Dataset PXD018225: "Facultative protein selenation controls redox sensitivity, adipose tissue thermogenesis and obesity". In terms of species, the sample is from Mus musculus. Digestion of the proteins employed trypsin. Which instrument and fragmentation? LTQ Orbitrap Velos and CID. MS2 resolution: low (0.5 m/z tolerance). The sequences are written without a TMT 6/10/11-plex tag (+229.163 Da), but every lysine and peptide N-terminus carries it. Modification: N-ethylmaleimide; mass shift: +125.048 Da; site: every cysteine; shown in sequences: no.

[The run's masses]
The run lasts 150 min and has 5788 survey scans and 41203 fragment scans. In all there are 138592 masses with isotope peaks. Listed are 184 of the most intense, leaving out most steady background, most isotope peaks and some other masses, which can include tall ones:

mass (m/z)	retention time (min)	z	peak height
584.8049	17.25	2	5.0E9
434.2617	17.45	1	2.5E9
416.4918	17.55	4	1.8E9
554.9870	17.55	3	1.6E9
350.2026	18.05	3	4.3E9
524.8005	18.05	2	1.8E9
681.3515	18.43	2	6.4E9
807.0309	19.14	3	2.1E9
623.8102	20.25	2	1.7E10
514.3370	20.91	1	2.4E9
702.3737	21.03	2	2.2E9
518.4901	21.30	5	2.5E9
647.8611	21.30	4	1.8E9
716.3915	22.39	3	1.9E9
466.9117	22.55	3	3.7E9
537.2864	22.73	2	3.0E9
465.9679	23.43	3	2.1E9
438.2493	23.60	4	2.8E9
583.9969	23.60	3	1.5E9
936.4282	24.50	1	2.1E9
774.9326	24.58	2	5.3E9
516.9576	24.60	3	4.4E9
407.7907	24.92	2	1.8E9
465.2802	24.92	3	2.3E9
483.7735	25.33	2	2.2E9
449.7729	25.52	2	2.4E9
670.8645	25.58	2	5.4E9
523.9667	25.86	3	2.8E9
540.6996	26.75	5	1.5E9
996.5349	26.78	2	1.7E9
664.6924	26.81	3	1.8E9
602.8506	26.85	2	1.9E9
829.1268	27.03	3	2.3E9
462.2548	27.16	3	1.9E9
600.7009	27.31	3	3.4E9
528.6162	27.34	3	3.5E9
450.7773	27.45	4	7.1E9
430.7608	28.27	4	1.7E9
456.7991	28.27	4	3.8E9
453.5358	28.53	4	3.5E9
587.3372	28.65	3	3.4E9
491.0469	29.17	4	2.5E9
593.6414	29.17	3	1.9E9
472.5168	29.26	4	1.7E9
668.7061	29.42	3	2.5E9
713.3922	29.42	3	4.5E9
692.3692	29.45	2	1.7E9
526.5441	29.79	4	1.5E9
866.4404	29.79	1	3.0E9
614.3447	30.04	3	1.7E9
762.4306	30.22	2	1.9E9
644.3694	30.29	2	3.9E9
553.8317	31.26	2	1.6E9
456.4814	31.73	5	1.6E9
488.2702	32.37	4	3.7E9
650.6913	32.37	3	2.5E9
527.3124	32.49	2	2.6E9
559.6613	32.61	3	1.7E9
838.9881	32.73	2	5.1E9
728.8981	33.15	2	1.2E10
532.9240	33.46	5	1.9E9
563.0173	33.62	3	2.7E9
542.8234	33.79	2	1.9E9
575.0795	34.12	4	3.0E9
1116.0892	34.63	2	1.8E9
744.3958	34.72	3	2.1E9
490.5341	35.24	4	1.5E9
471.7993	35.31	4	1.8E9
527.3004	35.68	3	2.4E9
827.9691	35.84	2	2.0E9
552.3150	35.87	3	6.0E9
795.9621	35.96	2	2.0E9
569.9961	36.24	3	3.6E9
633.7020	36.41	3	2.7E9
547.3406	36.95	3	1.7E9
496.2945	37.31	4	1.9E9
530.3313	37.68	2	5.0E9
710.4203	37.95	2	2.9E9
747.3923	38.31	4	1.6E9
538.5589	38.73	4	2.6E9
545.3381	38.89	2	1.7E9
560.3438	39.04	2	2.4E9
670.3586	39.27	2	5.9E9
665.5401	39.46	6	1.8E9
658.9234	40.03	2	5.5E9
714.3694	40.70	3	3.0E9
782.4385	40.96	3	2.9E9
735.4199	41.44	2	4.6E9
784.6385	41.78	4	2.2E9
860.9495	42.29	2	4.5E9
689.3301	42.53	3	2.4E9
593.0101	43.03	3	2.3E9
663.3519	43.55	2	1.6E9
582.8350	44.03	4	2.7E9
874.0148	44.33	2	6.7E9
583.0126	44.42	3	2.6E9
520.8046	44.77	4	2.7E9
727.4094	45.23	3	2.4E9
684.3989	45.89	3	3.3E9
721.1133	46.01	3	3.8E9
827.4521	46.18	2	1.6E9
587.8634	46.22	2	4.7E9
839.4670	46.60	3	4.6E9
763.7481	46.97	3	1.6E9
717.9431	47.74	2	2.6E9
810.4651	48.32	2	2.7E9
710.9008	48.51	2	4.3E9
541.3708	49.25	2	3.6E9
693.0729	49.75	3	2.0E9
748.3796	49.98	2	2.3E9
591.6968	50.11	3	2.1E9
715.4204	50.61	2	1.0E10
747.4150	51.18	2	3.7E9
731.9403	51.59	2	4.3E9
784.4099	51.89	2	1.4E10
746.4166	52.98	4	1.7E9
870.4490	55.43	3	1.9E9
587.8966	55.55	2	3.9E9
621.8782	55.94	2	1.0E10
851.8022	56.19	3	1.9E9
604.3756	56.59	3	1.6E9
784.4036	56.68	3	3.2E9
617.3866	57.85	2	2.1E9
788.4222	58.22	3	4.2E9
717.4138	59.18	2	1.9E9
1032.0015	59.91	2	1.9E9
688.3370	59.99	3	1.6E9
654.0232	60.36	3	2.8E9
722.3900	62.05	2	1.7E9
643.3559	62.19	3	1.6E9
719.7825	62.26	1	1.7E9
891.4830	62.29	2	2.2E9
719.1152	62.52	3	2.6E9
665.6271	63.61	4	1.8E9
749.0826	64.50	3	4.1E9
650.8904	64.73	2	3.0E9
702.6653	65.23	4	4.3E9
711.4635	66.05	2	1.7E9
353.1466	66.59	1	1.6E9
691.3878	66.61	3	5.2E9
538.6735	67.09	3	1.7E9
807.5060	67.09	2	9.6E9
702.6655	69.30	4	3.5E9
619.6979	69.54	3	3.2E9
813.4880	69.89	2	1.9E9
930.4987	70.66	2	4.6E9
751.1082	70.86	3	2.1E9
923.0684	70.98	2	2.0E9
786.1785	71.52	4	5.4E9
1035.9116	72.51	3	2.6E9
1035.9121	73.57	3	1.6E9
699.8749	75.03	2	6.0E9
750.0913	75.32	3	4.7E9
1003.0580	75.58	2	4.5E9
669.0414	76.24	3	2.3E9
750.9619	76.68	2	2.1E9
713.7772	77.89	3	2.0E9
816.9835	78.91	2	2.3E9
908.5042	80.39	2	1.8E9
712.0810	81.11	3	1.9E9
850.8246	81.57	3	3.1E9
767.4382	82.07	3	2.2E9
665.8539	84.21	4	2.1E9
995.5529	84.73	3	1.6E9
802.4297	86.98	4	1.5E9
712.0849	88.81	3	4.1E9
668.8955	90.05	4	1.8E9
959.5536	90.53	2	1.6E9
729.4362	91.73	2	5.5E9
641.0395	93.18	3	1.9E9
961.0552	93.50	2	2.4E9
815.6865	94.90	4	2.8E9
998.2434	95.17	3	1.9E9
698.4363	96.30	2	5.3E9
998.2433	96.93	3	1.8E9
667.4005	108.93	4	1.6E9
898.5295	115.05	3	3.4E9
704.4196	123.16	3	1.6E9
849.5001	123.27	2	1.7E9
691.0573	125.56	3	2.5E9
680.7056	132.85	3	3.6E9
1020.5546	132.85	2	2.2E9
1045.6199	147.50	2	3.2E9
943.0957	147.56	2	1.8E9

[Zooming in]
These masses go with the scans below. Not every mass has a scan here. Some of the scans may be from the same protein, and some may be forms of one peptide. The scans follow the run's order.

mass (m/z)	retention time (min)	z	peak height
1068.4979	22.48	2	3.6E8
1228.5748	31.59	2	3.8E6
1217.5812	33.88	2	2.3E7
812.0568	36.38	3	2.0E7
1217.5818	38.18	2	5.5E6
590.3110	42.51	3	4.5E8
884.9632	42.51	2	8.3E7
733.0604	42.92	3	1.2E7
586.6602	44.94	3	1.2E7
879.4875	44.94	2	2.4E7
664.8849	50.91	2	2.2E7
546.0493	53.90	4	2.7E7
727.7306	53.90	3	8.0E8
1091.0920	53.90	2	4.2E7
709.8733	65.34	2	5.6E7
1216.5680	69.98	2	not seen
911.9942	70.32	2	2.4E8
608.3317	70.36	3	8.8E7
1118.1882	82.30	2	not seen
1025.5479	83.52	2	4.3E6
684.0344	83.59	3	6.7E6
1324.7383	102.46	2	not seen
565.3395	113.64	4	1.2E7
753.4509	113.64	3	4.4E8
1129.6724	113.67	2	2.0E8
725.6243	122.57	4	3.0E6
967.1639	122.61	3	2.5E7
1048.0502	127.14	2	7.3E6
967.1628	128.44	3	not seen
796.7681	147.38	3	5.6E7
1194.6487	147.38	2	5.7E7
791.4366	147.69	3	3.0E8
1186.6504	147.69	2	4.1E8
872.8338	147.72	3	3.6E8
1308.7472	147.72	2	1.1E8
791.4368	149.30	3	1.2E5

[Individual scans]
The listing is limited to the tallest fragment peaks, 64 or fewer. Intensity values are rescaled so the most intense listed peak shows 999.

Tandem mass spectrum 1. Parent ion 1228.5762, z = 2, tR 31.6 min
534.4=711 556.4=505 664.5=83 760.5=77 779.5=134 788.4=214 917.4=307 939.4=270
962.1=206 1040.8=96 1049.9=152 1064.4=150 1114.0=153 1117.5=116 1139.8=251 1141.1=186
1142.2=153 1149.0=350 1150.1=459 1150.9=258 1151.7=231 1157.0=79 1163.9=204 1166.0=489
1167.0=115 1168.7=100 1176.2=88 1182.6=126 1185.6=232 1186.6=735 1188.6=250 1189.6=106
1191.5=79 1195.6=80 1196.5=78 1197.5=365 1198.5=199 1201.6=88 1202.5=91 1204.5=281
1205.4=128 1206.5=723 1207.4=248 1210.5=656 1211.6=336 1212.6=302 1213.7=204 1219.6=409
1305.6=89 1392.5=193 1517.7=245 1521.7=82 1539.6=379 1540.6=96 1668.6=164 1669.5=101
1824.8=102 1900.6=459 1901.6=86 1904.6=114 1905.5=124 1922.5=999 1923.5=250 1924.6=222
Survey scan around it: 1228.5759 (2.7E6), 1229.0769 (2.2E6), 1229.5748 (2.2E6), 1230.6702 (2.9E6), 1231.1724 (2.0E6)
Proposed sequence: SCSGVEFSTSGSSNTDTGK and a sodium ion in place of a proton (+21.982 Da), position not fixed by the fragments (40%); other (60%)
Source protein: Non-selective voltage-gated ion channel VDAC2 (Vdac2, Q60930), if the peptide is right
Identified fragments: 534.4 [y_3], 760.5 [a_5], 788.4 [b_5], 917.4 [b_6], 1064.4 [b_7], 1117.5 [y_9], 1204.5 [y_10], 1205.4 [y_10 13C], 1219.6 [precursor-H2O++], 1305.6 [y_11], 1392.5 [y_12], 1521.7 [y_13-H2O], 1539.6 [y_13], 1540.6 [y_13 13C], 1668.6 [y_14], 1669.5 [y_14 13C], 1824.8 [y_16], 1922.5 [b_16], 1923.5 [b_16 13C]

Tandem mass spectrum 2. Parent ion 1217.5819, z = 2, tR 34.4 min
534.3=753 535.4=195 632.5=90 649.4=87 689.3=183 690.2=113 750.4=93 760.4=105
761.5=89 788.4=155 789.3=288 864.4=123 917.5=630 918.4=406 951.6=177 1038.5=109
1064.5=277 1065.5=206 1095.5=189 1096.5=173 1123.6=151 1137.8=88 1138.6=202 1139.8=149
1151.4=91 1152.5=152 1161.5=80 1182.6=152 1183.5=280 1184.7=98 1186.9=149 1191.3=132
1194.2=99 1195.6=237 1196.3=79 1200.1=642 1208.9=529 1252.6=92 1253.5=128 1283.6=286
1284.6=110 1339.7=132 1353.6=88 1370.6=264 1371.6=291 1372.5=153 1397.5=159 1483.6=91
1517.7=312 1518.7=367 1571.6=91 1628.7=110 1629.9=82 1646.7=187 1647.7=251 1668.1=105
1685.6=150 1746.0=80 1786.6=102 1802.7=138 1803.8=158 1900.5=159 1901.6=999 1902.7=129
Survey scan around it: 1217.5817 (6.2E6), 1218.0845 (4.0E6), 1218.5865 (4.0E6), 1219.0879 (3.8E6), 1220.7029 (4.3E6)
Proposed sequence: SCSGVEFSTSGSSNTDTGK (99%)
Source protein: Non-selective voltage-gated ion channel VDAC2 (Vdac2, Q60930)
Identified fragments: 534.3 [y_3], 535.4 [y_3 13C], 649.4 [y_4], 689.3 [b_4], 750.4 [y_5], 760.4 [a_5], 788.4 [b_5], 864.4 [y_6], 917.5 [b_6], 918.4 [b_6 13C], 951.6 [y_7], 1038.5 [y_8], 1064.5 [b_7], 1065.5 [b_7 13C], 1095.5 [y_9], 1123.6 [a_8], 1151.4 [b_8], 1182.6 [y_10], 1208.9 [precursor-H2O++], 1252.6 [b_9], 1283.6 [y_11], 1284.6 [y_11 13C], 1339.7 [b_10], 1353.6 [y_12-NH3], 1370.6 [y_12], 1483.6 [b_12], 1517.7 [y_13], 1518.7 [y_13 13C], 1628.7 [y_14-H2O], 1629.9 [y_14-H2O 13C], 1646.7 [y_14], 1802.7 [y_16], 1803.8 [y_16 13C]

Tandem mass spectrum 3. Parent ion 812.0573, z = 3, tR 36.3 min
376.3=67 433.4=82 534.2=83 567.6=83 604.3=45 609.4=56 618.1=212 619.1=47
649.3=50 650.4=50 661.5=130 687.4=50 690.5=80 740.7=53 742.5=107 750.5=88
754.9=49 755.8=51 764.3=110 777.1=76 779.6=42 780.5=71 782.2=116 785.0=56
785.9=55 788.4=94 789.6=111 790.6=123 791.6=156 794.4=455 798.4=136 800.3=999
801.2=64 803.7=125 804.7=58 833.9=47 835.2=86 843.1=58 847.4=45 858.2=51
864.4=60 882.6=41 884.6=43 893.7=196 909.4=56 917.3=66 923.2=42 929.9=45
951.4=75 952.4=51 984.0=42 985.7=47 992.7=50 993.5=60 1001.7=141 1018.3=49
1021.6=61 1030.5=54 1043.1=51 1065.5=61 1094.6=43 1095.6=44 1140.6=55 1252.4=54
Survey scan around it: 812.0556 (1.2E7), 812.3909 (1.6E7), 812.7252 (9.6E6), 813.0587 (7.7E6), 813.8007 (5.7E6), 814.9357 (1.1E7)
Same neutral mass as scan 2, in a different charge state, but 2 min later. Recurring here: scan 2's b_5, b_6, b_9, y_3, y_4, y_5, y_7 and y_9.
Proposed sequence: SCSGVEFSTSGSSNTDTGK (90%)
Source protein: Non-selective voltage-gated ion channel VDAC2 (Vdac2, Q60930)
Identified fragments: 376.3 [y_1], 433.4 [y_2], 534.2 [y_3], 604.3 [a_3], 618.1 [b_9-H2O++], 649.3 [y_4], 661.5 [b_10-H2O++], 742.5 [b_12++], 750.5 [y_5], 788.4 [b_5], 893.7 [b_15++ or y_16-NH3++], 917.3 [b_6], 951.4 [y_7], 952.4 [y_7 13C], 1001.7 [b_17++], 1095.6 [y_9], 1252.4 [b_9]

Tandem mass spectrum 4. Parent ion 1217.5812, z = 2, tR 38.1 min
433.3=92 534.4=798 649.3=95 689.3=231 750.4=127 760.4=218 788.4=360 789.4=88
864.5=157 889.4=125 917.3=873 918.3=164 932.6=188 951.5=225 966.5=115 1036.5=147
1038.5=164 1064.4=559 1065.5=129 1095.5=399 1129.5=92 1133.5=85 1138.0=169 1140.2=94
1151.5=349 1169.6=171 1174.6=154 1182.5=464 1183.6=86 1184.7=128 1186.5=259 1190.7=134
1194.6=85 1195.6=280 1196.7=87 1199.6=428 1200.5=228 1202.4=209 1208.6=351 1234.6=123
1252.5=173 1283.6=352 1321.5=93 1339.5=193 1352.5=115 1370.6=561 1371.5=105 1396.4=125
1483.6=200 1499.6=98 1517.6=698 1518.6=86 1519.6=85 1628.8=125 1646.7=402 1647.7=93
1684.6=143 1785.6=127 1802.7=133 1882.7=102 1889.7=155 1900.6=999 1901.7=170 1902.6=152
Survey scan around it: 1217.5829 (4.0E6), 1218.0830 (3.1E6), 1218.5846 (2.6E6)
Same precursor as scan 2, but 4 min later. The peaks in common include scan 2's y_8, y_9, y_10, y_11, y_12, y_13, y_14 and y_16.
Proposed sequence: SCSGVEFSTSGSSNTDTGK (99%)
Source protein: Non-selective voltage-gated ion channel VDAC2 (Vdac2, Q60930)
Identified fragments: 433.3 [y_2], 534.4 [y_3], 649.3 [y_4], 689.3 [b_4], 750.4 [y_5], 760.4 [a_5], 788.4 [b_5], 789.4 [b_5 13C], 864.5 [y_6 or y_15-H2O++], 889.4 [a_6], 917.3 [b_6], 918.3 [b_6 13C], 951.5 [y_7], 1036.5 [a_7], 1038.5 [y_8], 1064.4 [b_7], 1065.5 [b_7 13C], 1095.5 [y_9], 1133.5 [b_8-H2O], 1151.5 [b_8], 1182.5 [y_10], 1183.6 [y_10 13C], 1208.6 [precursor-H2O++], 1234.6 [b_9-H2O], 1252.5 [b_9], 1283.6 [y_11], 1321.5 [b_10-H2O], 1339.5 [b_10], 1352.5 [y_12-H2O], 1370.6 [y_12], 1371.5 [y_12 13C], 1396.4 [b_11], 1483.6 [b_12], 1499.6 [y_13-H2O], 1517.6 [y_13], 1518.6 [y_13 13C], 1628.8 [y_14-H2O], 1646.7 [y_14], 1647.7 [y_14 13C], 1684.6 [b_14], 1785.6 [b_15], 1802.7 [y_16], 1882.7 [b_16-H2O], 1889.7 [y_17], 1900.6 [b_16], 1901.7 [b_16 13C]

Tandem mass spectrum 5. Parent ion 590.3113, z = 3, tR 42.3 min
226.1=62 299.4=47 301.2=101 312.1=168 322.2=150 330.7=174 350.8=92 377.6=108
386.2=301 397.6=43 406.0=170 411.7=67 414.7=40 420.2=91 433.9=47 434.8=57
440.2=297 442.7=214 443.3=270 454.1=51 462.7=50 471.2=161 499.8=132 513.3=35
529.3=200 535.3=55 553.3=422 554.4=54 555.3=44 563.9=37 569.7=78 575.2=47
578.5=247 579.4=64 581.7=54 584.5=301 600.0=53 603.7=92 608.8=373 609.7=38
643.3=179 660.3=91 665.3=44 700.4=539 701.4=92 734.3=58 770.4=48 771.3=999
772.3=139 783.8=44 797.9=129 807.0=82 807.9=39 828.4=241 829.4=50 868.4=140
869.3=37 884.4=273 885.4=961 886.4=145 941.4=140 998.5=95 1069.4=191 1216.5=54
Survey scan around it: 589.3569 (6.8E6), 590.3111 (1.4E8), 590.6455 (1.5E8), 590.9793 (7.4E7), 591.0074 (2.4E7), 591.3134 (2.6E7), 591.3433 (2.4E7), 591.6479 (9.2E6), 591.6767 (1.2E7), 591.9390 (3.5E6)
Proposed sequence: ACNQLGQFLQHR (99%)
Source protein: AP-2 complex subunit alpha-2 (Ap2a2, P17427) (or a close relative)
Identified fragments: 301.2 [b_1], 312.1 [y_2], 322.2 [b_3++], 350.8 [y_5++], 386.2 [b_4++], 414.7 [y_6++], 440.2 [y_3], 443.3 [y_7++], 471.2 [b_6++], 499.8 [y_8++], 529.3 [b_2], 553.3 [y_4], 554.4 [y_4 13C], 563.9 [y_9++], 584.5 [precursor-H2O+++], 608.8 [b_8++], 643.3 [b_3], 665.3 [b_9++], 700.4 [y_5], 701.4 [y_5 13C], 771.3 [b_4], 772.3 [b_4 13C], 797.9 [b_11++], 828.4 [y_6], 829.4 [y_6 13C], 868.4 [y_7-NH3], 869.3 [y_7-NH3 13C], 884.4 [b_5], 885.4 [y_7], 886.4 [y_7 13C], 941.4 [b_6], 998.5 [y_8], 1069.4 [b_7], 1216.5 [b_8]

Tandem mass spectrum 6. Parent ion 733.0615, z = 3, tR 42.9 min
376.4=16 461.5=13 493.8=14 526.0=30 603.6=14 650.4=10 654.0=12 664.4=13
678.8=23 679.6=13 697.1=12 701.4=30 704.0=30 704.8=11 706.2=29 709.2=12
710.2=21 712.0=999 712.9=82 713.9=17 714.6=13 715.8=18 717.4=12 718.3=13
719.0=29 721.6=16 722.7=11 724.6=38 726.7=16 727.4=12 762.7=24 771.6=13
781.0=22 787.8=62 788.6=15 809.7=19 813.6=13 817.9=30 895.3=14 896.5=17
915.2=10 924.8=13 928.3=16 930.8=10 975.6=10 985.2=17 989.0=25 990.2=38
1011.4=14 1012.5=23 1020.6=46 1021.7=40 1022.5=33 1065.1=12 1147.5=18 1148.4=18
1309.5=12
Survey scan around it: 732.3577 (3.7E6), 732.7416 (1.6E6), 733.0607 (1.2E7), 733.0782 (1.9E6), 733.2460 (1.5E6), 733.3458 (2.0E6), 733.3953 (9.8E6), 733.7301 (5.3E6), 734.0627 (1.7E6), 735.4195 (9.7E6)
Proposed sequence: LTELSMQDEELM(ox)KR (90%)
Source protein: Mitochondrial import inner membrane translocase subunit Tim10 (Timm10, P62073)
Identified fragments: 526.0 [y_6++]

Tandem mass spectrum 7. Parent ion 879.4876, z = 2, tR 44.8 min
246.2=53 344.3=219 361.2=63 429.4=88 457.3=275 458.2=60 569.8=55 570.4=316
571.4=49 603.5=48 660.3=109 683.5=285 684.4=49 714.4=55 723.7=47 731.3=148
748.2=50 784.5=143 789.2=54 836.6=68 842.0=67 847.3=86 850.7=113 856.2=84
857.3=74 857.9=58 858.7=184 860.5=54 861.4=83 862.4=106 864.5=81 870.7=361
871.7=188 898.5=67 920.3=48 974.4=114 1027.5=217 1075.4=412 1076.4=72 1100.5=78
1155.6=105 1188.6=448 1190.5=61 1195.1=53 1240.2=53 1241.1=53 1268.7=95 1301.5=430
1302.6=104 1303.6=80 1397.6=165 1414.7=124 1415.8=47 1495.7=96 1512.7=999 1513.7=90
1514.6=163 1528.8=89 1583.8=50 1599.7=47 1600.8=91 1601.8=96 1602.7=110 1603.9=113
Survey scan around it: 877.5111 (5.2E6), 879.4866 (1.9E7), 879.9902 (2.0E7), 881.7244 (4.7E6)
Proposed sequence: NILLTNEQLEN(deam)AR (99%)
Source protein: Sideroflexin-1 (Sfxn1, Q99JR1)
Identified fragments: 246.2 [y_2], 344.3 [b_1], 361.2 [y_3], 429.4 [a_2], 457.3 [b_2], 458.2 [b_2 13C], 570.4 [b_3], 571.4 [b_3 13C], 683.5 [b_4], 684.4 [b_4 13C], 714.4 [y_6-NH3], 731.3 [y_6], 784.5 [b_5], 860.5 [y_7], 870.7 [precursor-H2O++], 898.5 [b_6], 974.4 [y_8], 1027.5 [b_7], 1075.4 [y_9], 1076.4 [y_9 13C], 1155.6 [b_8], 1188.6 [y_10], 1268.7 [b_9], 1301.5 [y_11], 1302.6 [y_11 13C], 1397.6 [y_12-NH3 or b_10], 1414.7 [y_12], 1415.8 [y_12 13C], 1495.7 [b_11-NH3], 1512.7 [b_11], 1513.7 [b_11 13C], 1583.8 [b_12]

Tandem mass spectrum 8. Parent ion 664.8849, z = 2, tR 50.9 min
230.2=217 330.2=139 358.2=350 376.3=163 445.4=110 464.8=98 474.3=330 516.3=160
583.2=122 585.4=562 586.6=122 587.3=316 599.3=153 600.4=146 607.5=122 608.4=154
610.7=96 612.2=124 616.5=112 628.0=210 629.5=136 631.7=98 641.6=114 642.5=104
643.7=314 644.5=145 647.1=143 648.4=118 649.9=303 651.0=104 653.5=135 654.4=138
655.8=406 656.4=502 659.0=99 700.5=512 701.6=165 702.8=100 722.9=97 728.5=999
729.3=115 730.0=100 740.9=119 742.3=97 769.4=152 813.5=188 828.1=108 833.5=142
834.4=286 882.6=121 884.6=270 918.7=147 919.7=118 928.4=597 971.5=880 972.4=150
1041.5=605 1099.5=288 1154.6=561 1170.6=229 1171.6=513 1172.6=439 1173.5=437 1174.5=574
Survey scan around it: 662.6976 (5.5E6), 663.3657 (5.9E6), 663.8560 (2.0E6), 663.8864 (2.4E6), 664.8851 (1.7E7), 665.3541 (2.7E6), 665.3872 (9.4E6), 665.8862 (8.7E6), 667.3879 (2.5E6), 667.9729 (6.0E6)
Proposed sequence: QSAALCLLR (99%)
Source protein: AP-2 complex subunit alpha-2 (Ap2a2, P17427) (or a close relative)
Identified fragments: 330.2 [a_1], 358.2 [b_1], 445.4 [b_2], 516.3 [b_3], 587.3 [b_4], 655.8 [precursor-H2O++], 700.5 [b_5], 701.6 [b_5 13C], 742.3 [y_5], 813.5 [y_6], 884.6 [y_7], 928.4 [b_6], 971.5 [y_8], 972.4 [y_8 13C], 1041.5 [b_7], 1154.6 [b_8]

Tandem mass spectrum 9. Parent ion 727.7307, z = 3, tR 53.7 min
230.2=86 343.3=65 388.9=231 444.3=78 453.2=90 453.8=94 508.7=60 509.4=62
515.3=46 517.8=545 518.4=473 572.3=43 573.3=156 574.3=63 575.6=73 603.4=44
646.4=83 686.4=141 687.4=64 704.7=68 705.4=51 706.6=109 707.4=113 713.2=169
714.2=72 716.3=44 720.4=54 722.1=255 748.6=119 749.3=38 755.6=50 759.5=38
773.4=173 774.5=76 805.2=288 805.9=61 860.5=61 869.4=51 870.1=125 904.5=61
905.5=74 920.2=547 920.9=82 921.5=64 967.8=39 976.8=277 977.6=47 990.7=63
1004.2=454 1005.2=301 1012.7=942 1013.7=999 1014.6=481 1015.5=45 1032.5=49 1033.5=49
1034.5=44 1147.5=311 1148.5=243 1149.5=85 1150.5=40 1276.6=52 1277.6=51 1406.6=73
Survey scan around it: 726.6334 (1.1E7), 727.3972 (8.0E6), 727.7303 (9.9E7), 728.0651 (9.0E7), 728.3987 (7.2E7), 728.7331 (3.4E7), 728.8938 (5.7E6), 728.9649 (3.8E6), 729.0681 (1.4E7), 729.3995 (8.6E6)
Proposed sequence: LTELSMQDEELMKR (99%)
Source protein: Mitochondrial import inner membrane translocase subunit Tim10 (Timm10, P62073)
Identified fragments: 343.3 [b_1], 388.9 [y_4++], 444.3 [b_2], 453.2 [y_5++ or b_6++], 515.3 [y_2-NH3], 517.8 [y_6++], 573.3 [b_3], 575.6 [y_7++], 646.4 [y_3-NH3], 686.4 [b_4], 687.4 [b_4 13C], 704.7 [y_9++], 722.1 [precursor-H2O+++], 748.6 [y_10++], 759.5 [y_4-NH3], 773.4 [b_5], 774.5 [b_5 13C], 805.2 [y_11++], 860.5 [y_12-H2O++], 869.4 [y_12++], 904.5 [b_6], 905.5 [y_5], 920.2 [y_13++], 1004.2 [b_13++], 1032.5 [b_7], 1147.5 [b_8], 1148.5 [b_8 13C], 1276.6 [b_9]

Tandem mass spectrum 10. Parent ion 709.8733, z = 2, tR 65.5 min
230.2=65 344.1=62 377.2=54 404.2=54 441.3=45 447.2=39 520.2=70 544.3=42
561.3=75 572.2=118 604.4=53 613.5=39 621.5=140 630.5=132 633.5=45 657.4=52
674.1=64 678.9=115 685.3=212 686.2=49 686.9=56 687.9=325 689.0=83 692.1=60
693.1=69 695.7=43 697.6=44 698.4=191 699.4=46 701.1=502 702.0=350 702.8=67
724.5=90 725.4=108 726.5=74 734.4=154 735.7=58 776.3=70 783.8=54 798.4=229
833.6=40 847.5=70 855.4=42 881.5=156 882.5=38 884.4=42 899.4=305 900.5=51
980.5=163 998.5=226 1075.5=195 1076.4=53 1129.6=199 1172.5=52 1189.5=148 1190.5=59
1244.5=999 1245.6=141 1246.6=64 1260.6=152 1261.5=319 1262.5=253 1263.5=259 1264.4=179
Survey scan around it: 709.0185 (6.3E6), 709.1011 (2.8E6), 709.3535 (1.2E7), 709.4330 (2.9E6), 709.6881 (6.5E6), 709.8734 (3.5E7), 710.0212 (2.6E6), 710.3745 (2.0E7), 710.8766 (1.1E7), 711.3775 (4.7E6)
Proposed sequence: NCLLTVMDR (99%)
Source protein: Thyroid hormone-inducible hepatic protein (Thrsp, Q62264)
Identified fragments: 344.1 [b_1], 404.2 [y_3-NH3], 520.2 [y_4], 544.3 [a_2], 572.2 [b_2], 621.5 [y_5], 657.4 [a_3], 685.3 [b_3], 686.2 [b_3 13C], 701.1 [precursor-H2O++], 734.4 [y_6], 798.4 [b_4], 847.5 [y_7], 881.5 [b_5-H2O], 899.4 [b_5], 900.5 [b_5 13C], 980.5 [b_6-H2O], 998.5 [b_6], 1075.5 [y_8], 1076.4 [y_8 13C], 1129.6 [b_7], 1244.5 [b_8], 1245.6 [b_8 13C]

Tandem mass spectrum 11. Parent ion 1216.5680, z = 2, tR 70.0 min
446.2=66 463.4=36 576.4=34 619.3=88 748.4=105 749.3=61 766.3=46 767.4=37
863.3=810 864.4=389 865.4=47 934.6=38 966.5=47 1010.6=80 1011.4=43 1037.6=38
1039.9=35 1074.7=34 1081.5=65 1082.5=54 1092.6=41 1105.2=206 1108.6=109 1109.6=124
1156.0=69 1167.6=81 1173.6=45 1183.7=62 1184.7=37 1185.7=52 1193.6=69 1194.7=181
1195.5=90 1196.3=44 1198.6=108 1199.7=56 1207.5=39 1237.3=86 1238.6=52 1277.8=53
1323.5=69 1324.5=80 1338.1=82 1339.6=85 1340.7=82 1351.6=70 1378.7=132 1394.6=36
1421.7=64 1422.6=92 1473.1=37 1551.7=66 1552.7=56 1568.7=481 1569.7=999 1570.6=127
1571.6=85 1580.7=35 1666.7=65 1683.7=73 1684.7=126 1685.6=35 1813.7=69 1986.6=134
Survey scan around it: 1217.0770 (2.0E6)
Proposed sequence: EMEEN(deam)FALEAANYEDTIGR (99%)
Source protein: Vimentin (Vim, P20152) (or a close relative)
Identified fragments: 446.2 [y_4], 619.3 [b_3], 748.4 [b_4], 749.3 [b_4 13C], 863.3 [b_5], 864.4 [b_5 13C], 1010.6 [b_6], 1011.4 [b_6 13C], 1037.6 [y_18++], 1081.5 [b_7], 1082.5 [b_7 13C], 1092.6 [y_10-NH3], 1109.6 [y_10], 1194.7 [b_8], 1195.5 [b_8 13C], 1207.5 [precursor-H2O++], 1238.6 [y_11], 1323.5 [b_9], 1351.6 [y_12], 1394.6 [b_10], 1422.6 [y_13], 1569.7 [y_14], 1570.6 [y_14 13C], 1666.7 [y_15-H2O], 1684.7 [y_15], 1685.6 [y_15 13C], 1813.7 [y_16], 1986.6 [b_15]

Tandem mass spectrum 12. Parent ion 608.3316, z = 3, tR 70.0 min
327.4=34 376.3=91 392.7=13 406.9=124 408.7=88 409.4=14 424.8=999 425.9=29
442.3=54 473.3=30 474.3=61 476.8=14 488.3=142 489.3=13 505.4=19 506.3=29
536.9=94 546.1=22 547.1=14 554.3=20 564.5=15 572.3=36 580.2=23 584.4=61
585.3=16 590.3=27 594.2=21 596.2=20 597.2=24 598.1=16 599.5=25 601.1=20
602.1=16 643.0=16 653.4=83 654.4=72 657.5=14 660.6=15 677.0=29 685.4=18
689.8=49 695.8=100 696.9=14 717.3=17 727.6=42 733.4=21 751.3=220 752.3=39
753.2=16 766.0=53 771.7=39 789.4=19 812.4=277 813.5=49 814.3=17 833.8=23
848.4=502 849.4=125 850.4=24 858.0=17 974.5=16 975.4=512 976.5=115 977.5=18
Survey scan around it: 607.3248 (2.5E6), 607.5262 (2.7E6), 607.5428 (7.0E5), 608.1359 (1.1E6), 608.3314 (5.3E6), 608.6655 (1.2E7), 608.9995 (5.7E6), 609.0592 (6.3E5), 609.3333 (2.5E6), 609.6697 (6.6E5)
Proposed sequence: LLQCYPPPDPAVR (99%)
Source protein: AP-2 complex subunit alpha-2 (Ap2a2, P17427)
Identified fragments: 376.3 [y_7++], 406.9 [b_4++], 424.8 [y_8++], 442.3 [y_4], 488.3 [b_5++], 506.3 [y_9++], 536.9 [b_6++], 584.4 [b_3], 585.3 [b_3 13C], 733.4 [y_7-H2O], 751.3 [y_7], 752.3 [y_7 13C], 812.4 [b_4], 813.5 [b_4 13C], 848.4 [y_8], 849.4 [y_8 13C], 975.4 [b_5], 976.5 [b_5 13C]

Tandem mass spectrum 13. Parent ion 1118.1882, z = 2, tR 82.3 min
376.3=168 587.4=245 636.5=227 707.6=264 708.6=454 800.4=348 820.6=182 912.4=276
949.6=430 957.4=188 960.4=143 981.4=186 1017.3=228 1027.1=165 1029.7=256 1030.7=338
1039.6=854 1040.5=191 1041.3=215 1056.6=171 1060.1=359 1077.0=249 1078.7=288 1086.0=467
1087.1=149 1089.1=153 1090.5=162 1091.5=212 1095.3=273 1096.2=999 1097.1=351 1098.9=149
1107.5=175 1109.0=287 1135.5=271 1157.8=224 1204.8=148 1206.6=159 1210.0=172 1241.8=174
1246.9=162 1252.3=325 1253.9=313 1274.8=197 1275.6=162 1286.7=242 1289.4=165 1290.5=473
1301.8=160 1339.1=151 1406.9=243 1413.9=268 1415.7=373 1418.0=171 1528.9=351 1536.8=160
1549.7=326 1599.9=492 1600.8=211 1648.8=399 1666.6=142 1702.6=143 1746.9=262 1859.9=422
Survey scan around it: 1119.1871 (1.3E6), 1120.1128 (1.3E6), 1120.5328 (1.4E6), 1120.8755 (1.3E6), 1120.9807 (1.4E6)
Proposed sequence: KVE(me)SLQEEIAFLK (90%)
Source protein: Vimentin (Vim, P20152)
Identified fragments: 376.3 [y_1], 587.4 [b_1], 636.5 [y_3], 707.6 [y_4], 708.6 [b_8++], 800.4 [b_10++], 820.6 [y_5], 949.6 [y_6], 1029.7 [b_5], 1078.7 [y_7], 1109.0 [precursor-H2O++], 1157.8 [b_6], 1206.6 [y_8], 1286.7 [b_7], 1406.9 [y_10], 1415.7 [b_8], 1528.9 [b_9], 1549.7 [y_11], 1599.9 [b_10], 1600.8 [b_10 13C], 1648.8 [y_12], 1746.9 [b_11], 1859.9 [b_12]

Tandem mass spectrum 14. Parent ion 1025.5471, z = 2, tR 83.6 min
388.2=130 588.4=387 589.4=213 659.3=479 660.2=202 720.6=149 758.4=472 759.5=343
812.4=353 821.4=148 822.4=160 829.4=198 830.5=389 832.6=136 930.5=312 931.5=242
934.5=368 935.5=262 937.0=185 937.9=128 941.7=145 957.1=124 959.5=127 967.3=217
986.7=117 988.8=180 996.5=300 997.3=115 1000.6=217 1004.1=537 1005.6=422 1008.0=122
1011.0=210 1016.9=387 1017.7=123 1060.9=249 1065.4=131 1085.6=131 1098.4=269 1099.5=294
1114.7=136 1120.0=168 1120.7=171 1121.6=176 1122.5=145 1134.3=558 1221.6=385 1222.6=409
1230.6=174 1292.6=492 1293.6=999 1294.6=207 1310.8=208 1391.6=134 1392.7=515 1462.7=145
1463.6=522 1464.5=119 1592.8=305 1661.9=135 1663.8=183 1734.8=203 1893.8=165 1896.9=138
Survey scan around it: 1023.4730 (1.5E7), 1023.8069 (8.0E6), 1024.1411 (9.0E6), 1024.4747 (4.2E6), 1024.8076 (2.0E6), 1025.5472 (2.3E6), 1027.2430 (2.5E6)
Proposed sequence: SAAEAVATSVLTQMASQR (99%)
Source protein: Cyclic AMP-dependent transcription factor ATF-7 (Atf7, Q3TZR9)
Identified fragments: 388.2 [b_2], 588.4 [b_4], 659.3 [b_5], 660.2 [b_5 13C], 758.4 [b_6], 821.4 [y_7], 829.4 [b_7], 930.5 [b_8], 934.5 [y_8], 935.5 [y_8 13C], 1016.9 [precursor-H2O++], 1120.7 [y_10], 1221.6 [y_11], 1292.6 [y_12], 1391.6 [y_13], 1462.7 [y_14]

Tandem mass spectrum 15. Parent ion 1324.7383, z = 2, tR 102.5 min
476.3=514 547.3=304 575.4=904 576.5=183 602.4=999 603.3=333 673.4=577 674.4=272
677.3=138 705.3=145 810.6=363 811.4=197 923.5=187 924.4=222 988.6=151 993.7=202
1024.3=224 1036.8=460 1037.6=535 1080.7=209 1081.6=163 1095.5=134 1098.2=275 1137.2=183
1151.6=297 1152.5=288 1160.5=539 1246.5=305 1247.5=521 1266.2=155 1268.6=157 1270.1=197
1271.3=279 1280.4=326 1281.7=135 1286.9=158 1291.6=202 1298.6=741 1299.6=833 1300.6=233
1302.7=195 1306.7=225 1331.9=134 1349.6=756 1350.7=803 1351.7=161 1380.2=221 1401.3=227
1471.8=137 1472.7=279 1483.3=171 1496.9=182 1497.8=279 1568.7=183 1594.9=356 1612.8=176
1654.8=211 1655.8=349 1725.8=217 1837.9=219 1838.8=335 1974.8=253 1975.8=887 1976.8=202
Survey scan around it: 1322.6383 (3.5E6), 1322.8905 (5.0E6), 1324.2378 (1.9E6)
Proposed sequence: VFVPTGYSAFPSEILHAPEK selected as M+1 (99%)
Source protein: Epoxide hydrolase 1 (Ephx1, Q9D379)
Identified fragments: 476.3 [b_2], 547.3 [a_3], 575.4 [b_3], 576.5 [b_3 13C], 602.4 [y_3], 603.3 [y_3 13C], 673.4 [y_4], 674.4 [y_4 13C], 810.6 [y_5], 923.5 [y_6], 988.6 [y_16++], 993.7 [b_7], 1036.8 [y_7 or y_17++], 1080.7 [b_8], 1081.6 [b_8 13C], 1151.6 [b_9], 1160.5 [y_19++], 1298.6 [b_10], 1349.6 [y_10], 1350.7 [y_10 13C], 1496.9 [y_11], 1654.8 [y_13], 1837.9 [b_15], 1974.8 [b_16], 1975.8 [y_16], 1976.8 [y_16 13C]

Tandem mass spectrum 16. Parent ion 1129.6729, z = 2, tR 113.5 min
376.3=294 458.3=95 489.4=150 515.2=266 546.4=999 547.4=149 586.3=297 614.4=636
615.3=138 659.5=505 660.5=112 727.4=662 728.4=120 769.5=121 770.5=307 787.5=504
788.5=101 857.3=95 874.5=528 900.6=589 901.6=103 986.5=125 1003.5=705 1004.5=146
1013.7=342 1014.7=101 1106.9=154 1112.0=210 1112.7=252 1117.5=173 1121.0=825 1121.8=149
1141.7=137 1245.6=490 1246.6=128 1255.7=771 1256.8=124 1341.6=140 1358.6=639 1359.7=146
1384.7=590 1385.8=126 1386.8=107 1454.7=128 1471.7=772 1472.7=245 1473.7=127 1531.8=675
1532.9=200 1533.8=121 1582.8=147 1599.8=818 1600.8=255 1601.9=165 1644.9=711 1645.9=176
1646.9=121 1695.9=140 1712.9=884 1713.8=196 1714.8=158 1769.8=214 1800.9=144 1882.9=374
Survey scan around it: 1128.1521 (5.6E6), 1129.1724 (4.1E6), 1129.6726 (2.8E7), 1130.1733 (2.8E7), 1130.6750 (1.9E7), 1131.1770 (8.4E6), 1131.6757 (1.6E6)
Proposed sequence: NNGVLFENQLLQIGLK (99%)
Source protein: AP-2 complex subunit alpha-2 (Ap2a2, P17427)
Identified fragments: 376.3 [y_1], 458.3 [b_2], 489.4 [y_2], 515.2 [b_3], 546.4 [y_3], 547.4 [y_3 13C], 586.3 [a_4], 614.4 [b_4], 615.3 [b_4 13C], 659.5 [y_4], 660.5 [y_4 13C], 727.4 [b_5], 728.4 [b_5 13C], 769.5 [y_5-H2O], 770.5 [y_5-NH3], 787.5 [y_5], 788.5 [y_5 13C], 857.3 [b_6-NH3], 874.5 [b_6], 900.6 [y_6], 901.6 [y_6 13C], 986.5 [b_7-NH3], 1003.5 [b_7], 1004.5 [b_7 13C], 1013.7 [y_7], 1014.7 [y_7 13C], 1117.5 [b_8], 1121.0 [precursor-H2O++], 1141.7 [y_8], 1245.6 [b_9], 1246.6 [b_9 13C], 1255.7 [y_9], 1256.8 [y_9 13C], 1341.6 [b_10-NH3], 1358.6 [b_10], 1359.7 [b_10 13C], 1384.7 [y_10], 1385.8 [y_10 13C], 1454.7 [b_11-NH3], 1471.7 [b_11], 1472.7 [b_11 13C], 1531.8 [y_11], 1532.9 [y_11 13C], 1582.8 [b_12-NH3], 1599.8 [b_12], 1600.8 [b_12 13C], 1644.9 [y_12], 1645.9 [y_12 13C], 1695.9 [b_13-NH3], 1712.9 [b_13], 1713.8 [b_13 13C], 1769.8 [b_14], 1800.9 [y_14], 1882.9 [b_15]

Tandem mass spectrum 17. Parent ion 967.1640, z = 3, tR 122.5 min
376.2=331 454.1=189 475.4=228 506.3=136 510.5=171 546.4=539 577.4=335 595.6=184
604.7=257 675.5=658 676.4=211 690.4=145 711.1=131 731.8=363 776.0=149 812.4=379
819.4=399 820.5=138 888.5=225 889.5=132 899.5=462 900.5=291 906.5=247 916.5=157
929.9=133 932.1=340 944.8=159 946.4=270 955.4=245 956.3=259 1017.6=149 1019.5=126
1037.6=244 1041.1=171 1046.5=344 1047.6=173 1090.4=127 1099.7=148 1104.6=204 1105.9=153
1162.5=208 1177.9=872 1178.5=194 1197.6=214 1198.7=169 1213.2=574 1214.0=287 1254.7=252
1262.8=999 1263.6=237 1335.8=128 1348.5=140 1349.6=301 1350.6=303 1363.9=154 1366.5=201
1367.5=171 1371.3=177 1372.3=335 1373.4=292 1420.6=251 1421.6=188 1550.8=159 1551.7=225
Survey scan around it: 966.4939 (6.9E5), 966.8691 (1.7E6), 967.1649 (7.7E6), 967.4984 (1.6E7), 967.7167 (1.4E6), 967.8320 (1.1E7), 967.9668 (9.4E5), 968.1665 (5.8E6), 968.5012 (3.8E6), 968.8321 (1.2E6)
Proposed sequence: YLALESMCTLASSEFSHEAVK (99%)
Source protein: AP-2 complex subunit alpha-2 (Ap2a2, P17427) (or a close relative)
Identified fragments: 376.2 [y_1], 475.4 [y_2], 506.3 [b_2], 546.4 [y_3], 577.4 [b_3], 675.5 [y_10++ or y_4], 690.4 [b_4], 711.1 [y_11++], 776.0 [b_11++], 812.4 [y_5], 819.4 [b_5 or b_12++], 888.5 [b_6-H2O], 889.5 [b_6-H2O 13C], 899.5 [y_6], 900.5 [y_6 13C], 906.5 [b_6], 932.1 [y_14++], 1019.5 [b_7-H2O], 1037.6 [b_7], 1041.1 [y_16++], 1046.5 [y_7], 1047.6 [y_7 13C], 1105.9 [y_17++], 1162.5 [y_18++], 1177.9 [b_18++], 1197.6 [y_19++], 1213.2 [b_19++], 1262.8 [b_20++], 1348.5 [b_9-H2O], 1349.6 [y_10], 1350.6 [y_10 13C], 1366.5 [b_9], 1367.5 [b_9 13C], 1420.6 [y_11], 1421.6 [y_11 13C], 1550.8 [b_11]

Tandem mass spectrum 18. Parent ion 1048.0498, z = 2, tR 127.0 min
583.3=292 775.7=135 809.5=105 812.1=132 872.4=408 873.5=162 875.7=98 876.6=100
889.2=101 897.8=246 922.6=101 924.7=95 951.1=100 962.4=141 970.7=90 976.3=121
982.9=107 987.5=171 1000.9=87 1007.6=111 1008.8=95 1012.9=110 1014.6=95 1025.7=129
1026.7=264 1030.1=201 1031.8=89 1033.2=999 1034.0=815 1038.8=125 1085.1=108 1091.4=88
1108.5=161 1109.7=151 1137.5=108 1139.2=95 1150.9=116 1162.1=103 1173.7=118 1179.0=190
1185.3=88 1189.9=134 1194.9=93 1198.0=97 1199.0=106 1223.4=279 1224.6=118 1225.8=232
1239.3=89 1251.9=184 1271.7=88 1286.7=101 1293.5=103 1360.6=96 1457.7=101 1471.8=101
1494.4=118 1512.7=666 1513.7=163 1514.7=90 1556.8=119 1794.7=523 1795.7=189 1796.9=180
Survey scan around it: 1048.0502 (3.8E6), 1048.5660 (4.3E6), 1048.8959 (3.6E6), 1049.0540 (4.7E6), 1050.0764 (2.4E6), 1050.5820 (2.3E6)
Proposed sequence: APGQPELWDTLLAACR (90%)
Source protein: tRNA endonuclease ANKZF1 (Ankzf1, Q80UU1)
Identified fragments: 583.3 [b_4], 809.5 [b_6], 872.4 [y_7], 873.5 [y_7 13C], 922.6 [b_7], 987.5 [y_8], 1108.5 [b_8], 1286.7 [y_10], 1512.7 [y_12], 1513.7 [y_12 13C], 1794.7 [y_15], 1795.7 [y_15 13C]

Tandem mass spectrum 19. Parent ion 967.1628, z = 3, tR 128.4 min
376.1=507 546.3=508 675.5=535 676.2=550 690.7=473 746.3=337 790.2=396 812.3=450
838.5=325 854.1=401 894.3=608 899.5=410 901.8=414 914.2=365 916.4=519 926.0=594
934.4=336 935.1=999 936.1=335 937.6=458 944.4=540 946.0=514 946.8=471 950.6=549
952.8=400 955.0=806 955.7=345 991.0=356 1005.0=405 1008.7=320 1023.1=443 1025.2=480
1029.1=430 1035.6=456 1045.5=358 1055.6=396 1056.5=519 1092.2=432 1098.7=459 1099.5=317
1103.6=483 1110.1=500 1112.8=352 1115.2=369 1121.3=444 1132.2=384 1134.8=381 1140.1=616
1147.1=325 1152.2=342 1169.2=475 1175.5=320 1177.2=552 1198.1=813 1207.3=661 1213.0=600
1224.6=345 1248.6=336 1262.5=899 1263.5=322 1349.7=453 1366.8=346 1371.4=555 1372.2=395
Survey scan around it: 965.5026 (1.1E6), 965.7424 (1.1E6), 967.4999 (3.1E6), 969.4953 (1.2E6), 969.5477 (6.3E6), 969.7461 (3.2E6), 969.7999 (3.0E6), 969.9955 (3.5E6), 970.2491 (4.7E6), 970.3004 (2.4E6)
Same precursor as scan 17, but 6 min later. The peaks in common include scan 17's b_9, b_19++, y_1, y_3, y_5, y_6 and y_10.
Proposed sequence: YLALESMCTLASSEFSHEAVK (99%)
Source protein: AP-2 complex subunit alpha-2 (Ap2a2, P17427) (or a close relative)
Identified fragments: 376.1 [y_1], 546.3 [y_3], 675.5 [y_4 or y_10++], 812.3 [y_5], 899.5 [y_6], 1112.8 [b_17++], 1175.5 [y_8], 1213.0 [b_19++], 1262.5 [y_9 or b_20++], 1349.7 [y_10], 1366.8 [b_9]

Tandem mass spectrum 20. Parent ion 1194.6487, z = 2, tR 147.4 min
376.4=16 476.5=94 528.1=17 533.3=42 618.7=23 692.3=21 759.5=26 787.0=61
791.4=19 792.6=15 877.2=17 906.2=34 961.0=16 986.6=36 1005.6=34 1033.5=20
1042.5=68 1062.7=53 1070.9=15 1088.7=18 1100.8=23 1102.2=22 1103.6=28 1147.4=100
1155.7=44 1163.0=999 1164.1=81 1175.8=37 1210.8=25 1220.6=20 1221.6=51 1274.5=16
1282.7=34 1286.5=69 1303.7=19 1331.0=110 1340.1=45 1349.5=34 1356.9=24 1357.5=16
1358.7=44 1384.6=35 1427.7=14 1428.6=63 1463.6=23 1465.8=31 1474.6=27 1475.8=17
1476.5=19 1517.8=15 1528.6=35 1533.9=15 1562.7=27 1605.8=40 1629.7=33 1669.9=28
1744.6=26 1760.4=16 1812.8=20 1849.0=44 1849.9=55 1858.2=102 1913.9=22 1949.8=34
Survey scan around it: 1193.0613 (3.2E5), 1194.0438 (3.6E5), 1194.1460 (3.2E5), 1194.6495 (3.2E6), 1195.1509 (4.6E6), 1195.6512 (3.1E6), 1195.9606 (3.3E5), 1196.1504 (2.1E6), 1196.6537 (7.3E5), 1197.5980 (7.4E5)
Proposed sequence: FVPFAAVAAANCINIPLM(ox)R (90%)
Source protein: Sideroflexin-1 (Sfxn1, Q99JR1) (or a close relative)
Identified fragments: 476.5 [b_2], 692.3 [a_4], 759.5 [y_6], 1100.8 [y_8], 1103.6 [b_9], 1356.9 [y_11], 1629.7 [b_13]

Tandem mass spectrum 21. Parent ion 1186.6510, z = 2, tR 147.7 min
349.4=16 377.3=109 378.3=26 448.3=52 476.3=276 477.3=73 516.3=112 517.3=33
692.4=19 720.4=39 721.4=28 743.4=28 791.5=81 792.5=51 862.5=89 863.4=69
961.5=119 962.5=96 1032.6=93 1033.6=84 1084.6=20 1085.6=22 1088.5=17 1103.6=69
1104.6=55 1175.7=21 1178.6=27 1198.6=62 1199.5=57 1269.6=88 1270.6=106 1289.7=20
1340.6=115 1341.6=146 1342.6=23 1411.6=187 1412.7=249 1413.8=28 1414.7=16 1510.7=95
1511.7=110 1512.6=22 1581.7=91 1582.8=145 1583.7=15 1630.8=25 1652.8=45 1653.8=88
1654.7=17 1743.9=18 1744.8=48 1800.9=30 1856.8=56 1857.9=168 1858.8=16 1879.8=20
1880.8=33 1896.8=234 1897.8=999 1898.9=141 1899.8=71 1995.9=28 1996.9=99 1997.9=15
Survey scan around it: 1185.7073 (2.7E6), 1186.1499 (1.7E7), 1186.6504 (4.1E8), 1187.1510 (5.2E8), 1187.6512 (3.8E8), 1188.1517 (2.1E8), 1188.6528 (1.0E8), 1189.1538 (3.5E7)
Compared with scan 20, this peptide measures about 16.00 Da lighter. Shared peaks include that scan's b_2 and b_9. Moved by the same mass: scan 20's y_6 to 743.4, y_8 to 1084.6, y_11 to 1340.6.
Proposed sequence: FVPFAAVAAANCINIPLMR (99%)
Source protein: Sideroflexin-1 (Sfxn1, Q99JR1) (or a close relative)
Identified fragments: 377.3 [b_1], 378.3 [b_1 13C], 448.3 [a_2], 476.3 [b_2], 477.3 [b_2 13C], 516.3 [y_4], 517.3 [y_4 13C], 692.4 [a_4], 720.4 [b_4], 743.4 [y_6], 791.5 [b_5], 792.5 [b_5 13C], 862.5 [b_6], 961.5 [b_7], 1032.6 [b_8], 1084.6 [y_8], 1085.6 [b_9-H2O], 1103.6 [b_9], 1104.6 [b_9 13C], 1198.6 [y_9], 1199.5 [y_9 13C], 1269.6 [y_10], 1270.6 [b_11-H2O], 1340.6 [y_11], 1411.6 [y_12], 1510.7 [y_13], 1511.7 [y_13 13C], 1581.7 [y_14], 1652.8 [y_15], 1743.9 [b_14], 1856.8 [b_15], 1896.8 [y_17], 1995.9 [y_18]

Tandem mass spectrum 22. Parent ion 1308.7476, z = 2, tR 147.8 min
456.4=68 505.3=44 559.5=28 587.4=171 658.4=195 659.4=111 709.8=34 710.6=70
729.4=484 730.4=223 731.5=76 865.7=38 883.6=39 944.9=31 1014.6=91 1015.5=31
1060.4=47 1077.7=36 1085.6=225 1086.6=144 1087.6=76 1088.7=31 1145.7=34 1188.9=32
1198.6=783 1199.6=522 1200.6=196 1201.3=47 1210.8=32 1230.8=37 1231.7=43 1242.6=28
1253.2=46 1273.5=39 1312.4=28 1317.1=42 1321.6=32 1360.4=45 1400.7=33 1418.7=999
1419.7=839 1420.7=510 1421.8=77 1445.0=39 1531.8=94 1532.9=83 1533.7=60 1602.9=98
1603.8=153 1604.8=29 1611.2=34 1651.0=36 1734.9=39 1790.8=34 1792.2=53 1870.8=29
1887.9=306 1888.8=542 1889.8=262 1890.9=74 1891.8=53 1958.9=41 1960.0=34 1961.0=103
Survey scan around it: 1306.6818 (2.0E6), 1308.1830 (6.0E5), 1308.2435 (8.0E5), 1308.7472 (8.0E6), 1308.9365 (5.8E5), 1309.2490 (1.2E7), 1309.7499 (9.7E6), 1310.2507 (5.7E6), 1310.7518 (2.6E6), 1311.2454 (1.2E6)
Proposed sequence: ILMAAPGMAIPPFIMNTLEK (99%)
Source protein: Sideroflexin-1 (Sfxn1, Q99JR1)
Identified fragments: 456.4 [b_2], 505.3 [y_2], 559.5 [a_3], 587.4 [b_3], 658.4 [b_4], 659.4 [b_4 13C], 709.8 [y_10++], 729.4 [b_5], 730.4 [b_5 13C], 883.6 [b_7], 1014.6 [b_8], 1015.5 [b_8 13C], 1077.7 [y_7], 1085.6 [b_9], 1086.6 [b_9 13C], 1198.6 [b_10], 1199.6 [b_10 13C], 1321.6 [y_9], 1400.7 [y_10-H2O], 1418.7 [y_10], 1419.7 [y_10 13C], 1531.8 [y_11], 1532.9 [y_11 13C], 1602.9 [y_12], 1790.8 [y_14], 1887.9 [y_15], 1958.9 [y_16], 1960.0 [y_16 13C]

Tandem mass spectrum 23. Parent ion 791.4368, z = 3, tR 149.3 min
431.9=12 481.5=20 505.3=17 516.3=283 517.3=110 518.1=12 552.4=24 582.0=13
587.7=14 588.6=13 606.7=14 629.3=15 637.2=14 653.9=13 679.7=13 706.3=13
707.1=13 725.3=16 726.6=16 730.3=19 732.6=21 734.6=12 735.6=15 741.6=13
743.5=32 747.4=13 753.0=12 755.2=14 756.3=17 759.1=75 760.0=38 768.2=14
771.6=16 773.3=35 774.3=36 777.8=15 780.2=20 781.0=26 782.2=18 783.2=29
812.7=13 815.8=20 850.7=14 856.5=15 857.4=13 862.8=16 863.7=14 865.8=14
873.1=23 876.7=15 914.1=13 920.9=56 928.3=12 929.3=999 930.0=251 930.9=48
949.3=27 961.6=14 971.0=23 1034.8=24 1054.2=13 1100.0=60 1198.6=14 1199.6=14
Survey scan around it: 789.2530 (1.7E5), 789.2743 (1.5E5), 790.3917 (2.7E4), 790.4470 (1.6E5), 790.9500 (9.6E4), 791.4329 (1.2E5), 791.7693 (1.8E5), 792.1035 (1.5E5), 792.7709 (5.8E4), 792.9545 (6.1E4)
Proposed sequence: FVPFAAVAAANCINIPLMR (90%)
Source protein: Sideroflexin-1 (Sfxn1, Q99JR1) (or a close relative)
Identified fragments: 516.3 [y_4], 517.3 [y_4 13C], 552.4 [b_9++], 743.5 [y_6], 759.1 [b_12++], 773.3 [b_5-H2O], 929.3 [b_15++], 949.3 [y_17++]

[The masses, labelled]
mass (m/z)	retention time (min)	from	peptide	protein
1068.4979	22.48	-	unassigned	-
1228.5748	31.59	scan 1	SCSGVEFSTSGSSNTDTGK plus a sodium ion in place of a proton (+21.982 Da), site not determined (only a guess)	Vdac2, if the peptide is right
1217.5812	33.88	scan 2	SCSGVEFSTSGSSNTDTGK	Vdac2
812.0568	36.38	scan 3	SCSGVEFSTSGSSNTDTGK	Vdac2
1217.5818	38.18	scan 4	SCSGVEFSTSGSSNTDTGK	Vdac2
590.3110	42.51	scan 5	ACNQLGQFLQHR	Ap2a2 (or a close relative)
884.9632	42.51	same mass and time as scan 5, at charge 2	ACNQLGQFLQHR	Ap2a2 (or a close relative)
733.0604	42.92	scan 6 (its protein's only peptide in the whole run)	LTELSMQDEELM(ox)KR	Timm10 (rests on one peptide)
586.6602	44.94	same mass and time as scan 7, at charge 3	NILLTNEQLEN(deam)AR	Sfxn1
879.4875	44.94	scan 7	NILLTNEQLEN(deam)AR	Sfxn1
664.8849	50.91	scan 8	QSAALCLLR	Ap2a2 (or a close relative)
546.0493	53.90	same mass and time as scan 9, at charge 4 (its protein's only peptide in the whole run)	LTELSMQDEELMKR	Timm10 (rests on one peptide)
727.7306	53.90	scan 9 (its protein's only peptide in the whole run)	LTELSMQDEELMKR	Timm10 (rests on one peptide)
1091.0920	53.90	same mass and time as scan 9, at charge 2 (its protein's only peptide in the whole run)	LTELSMQDEELMKR	Timm10 (rests on one peptide)
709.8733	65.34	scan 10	NCLLTVMDR	Thrsp
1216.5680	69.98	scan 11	EMEEN(deam)FALEAANYEDTIGR	Vim (or a close relative)
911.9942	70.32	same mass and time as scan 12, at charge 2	LLQCYPPPDPAVR	Ap2a2
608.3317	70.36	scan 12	LLQCYPPPDPAVR	Ap2a2
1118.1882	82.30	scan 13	KVE(me)SLQEEIAFLK	Vim
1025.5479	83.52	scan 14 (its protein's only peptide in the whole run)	SAAEAVATSVLTQMASQR	Atf7 (rests on one peptide)
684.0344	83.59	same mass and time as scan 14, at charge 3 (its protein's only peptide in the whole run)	SAAEAVATSVLTQMASQR	Atf7 (rests on one peptide)
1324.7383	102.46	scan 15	VFVPTGYSAFPSEILHAPEK selected as M+1	Ephx1
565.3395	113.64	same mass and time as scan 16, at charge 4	NNGVLFENQLLQIGLK	Ap2a2
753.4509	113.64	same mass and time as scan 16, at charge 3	NNGVLFENQLLQIGLK	Ap2a2
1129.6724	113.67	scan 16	NNGVLFENQLLQIGLK	Ap2a2
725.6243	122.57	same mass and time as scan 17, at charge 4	YLALESMCTLASSEFSHEAVK	Ap2a2 (or a close relative)
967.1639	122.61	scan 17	YLALESMCTLASSEFSHEAVK	Ap2a2 (or a close relative)
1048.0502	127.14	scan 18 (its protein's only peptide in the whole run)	APGQPELWDTLLAACR	Ankzf1 (rests on one peptide)
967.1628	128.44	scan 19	YLALESMCTLASSEFSHEAVK	Ap2a2 (or a close relative)
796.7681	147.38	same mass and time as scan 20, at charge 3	FVPFAAVAAANCINIPLM(ox)R	Sfxn1 (or a close relative)
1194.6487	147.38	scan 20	FVPFAAVAAANCINIPLM(ox)R	Sfxn1 (or a close relative)
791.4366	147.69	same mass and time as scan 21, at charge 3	FVPFAAVAAANCINIPLMR	Sfxn1 (or a close relative)
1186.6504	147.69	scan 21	FVPFAAVAAANCINIPLMR	Sfxn1 (or a close relative)
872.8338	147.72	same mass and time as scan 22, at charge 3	ILMAAPGMAIPPFIMNTLEK	Sfxn1
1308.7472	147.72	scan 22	ILMAAPGMAIPPFIMNTLEK	Sfxn1
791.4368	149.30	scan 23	FVPFAAVAAANCINIPLMR	Sfxn1 (or a close relative)

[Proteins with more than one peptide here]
- Scans 5, 8, 12, 16, 17 and 19: 5 peptides of AP-2 complex subunit alpha-2 (Ap2a2, P17427). These scans cover residues 166-174, 264-276, 329-340, 346-366 and 712-727 of its 938 residues. 3 of the peptides could also come from a close relative.
- Scans 7, 20, 21, 22 and 23: 3 peptides of Sideroflexin-1 (Sfxn1, Q99JR1). These scans cover residues 36-48, 179-197 and 234-253 of its 322 residues. 1 of the peptides could also come from a close relative.
- Scans 11 and 13: 2 peptides of Vimentin (Vim, P20152). These scans cover residues 223-235 and 346-364 of its 466 residues. 1 of the peptides could also come from a close relative.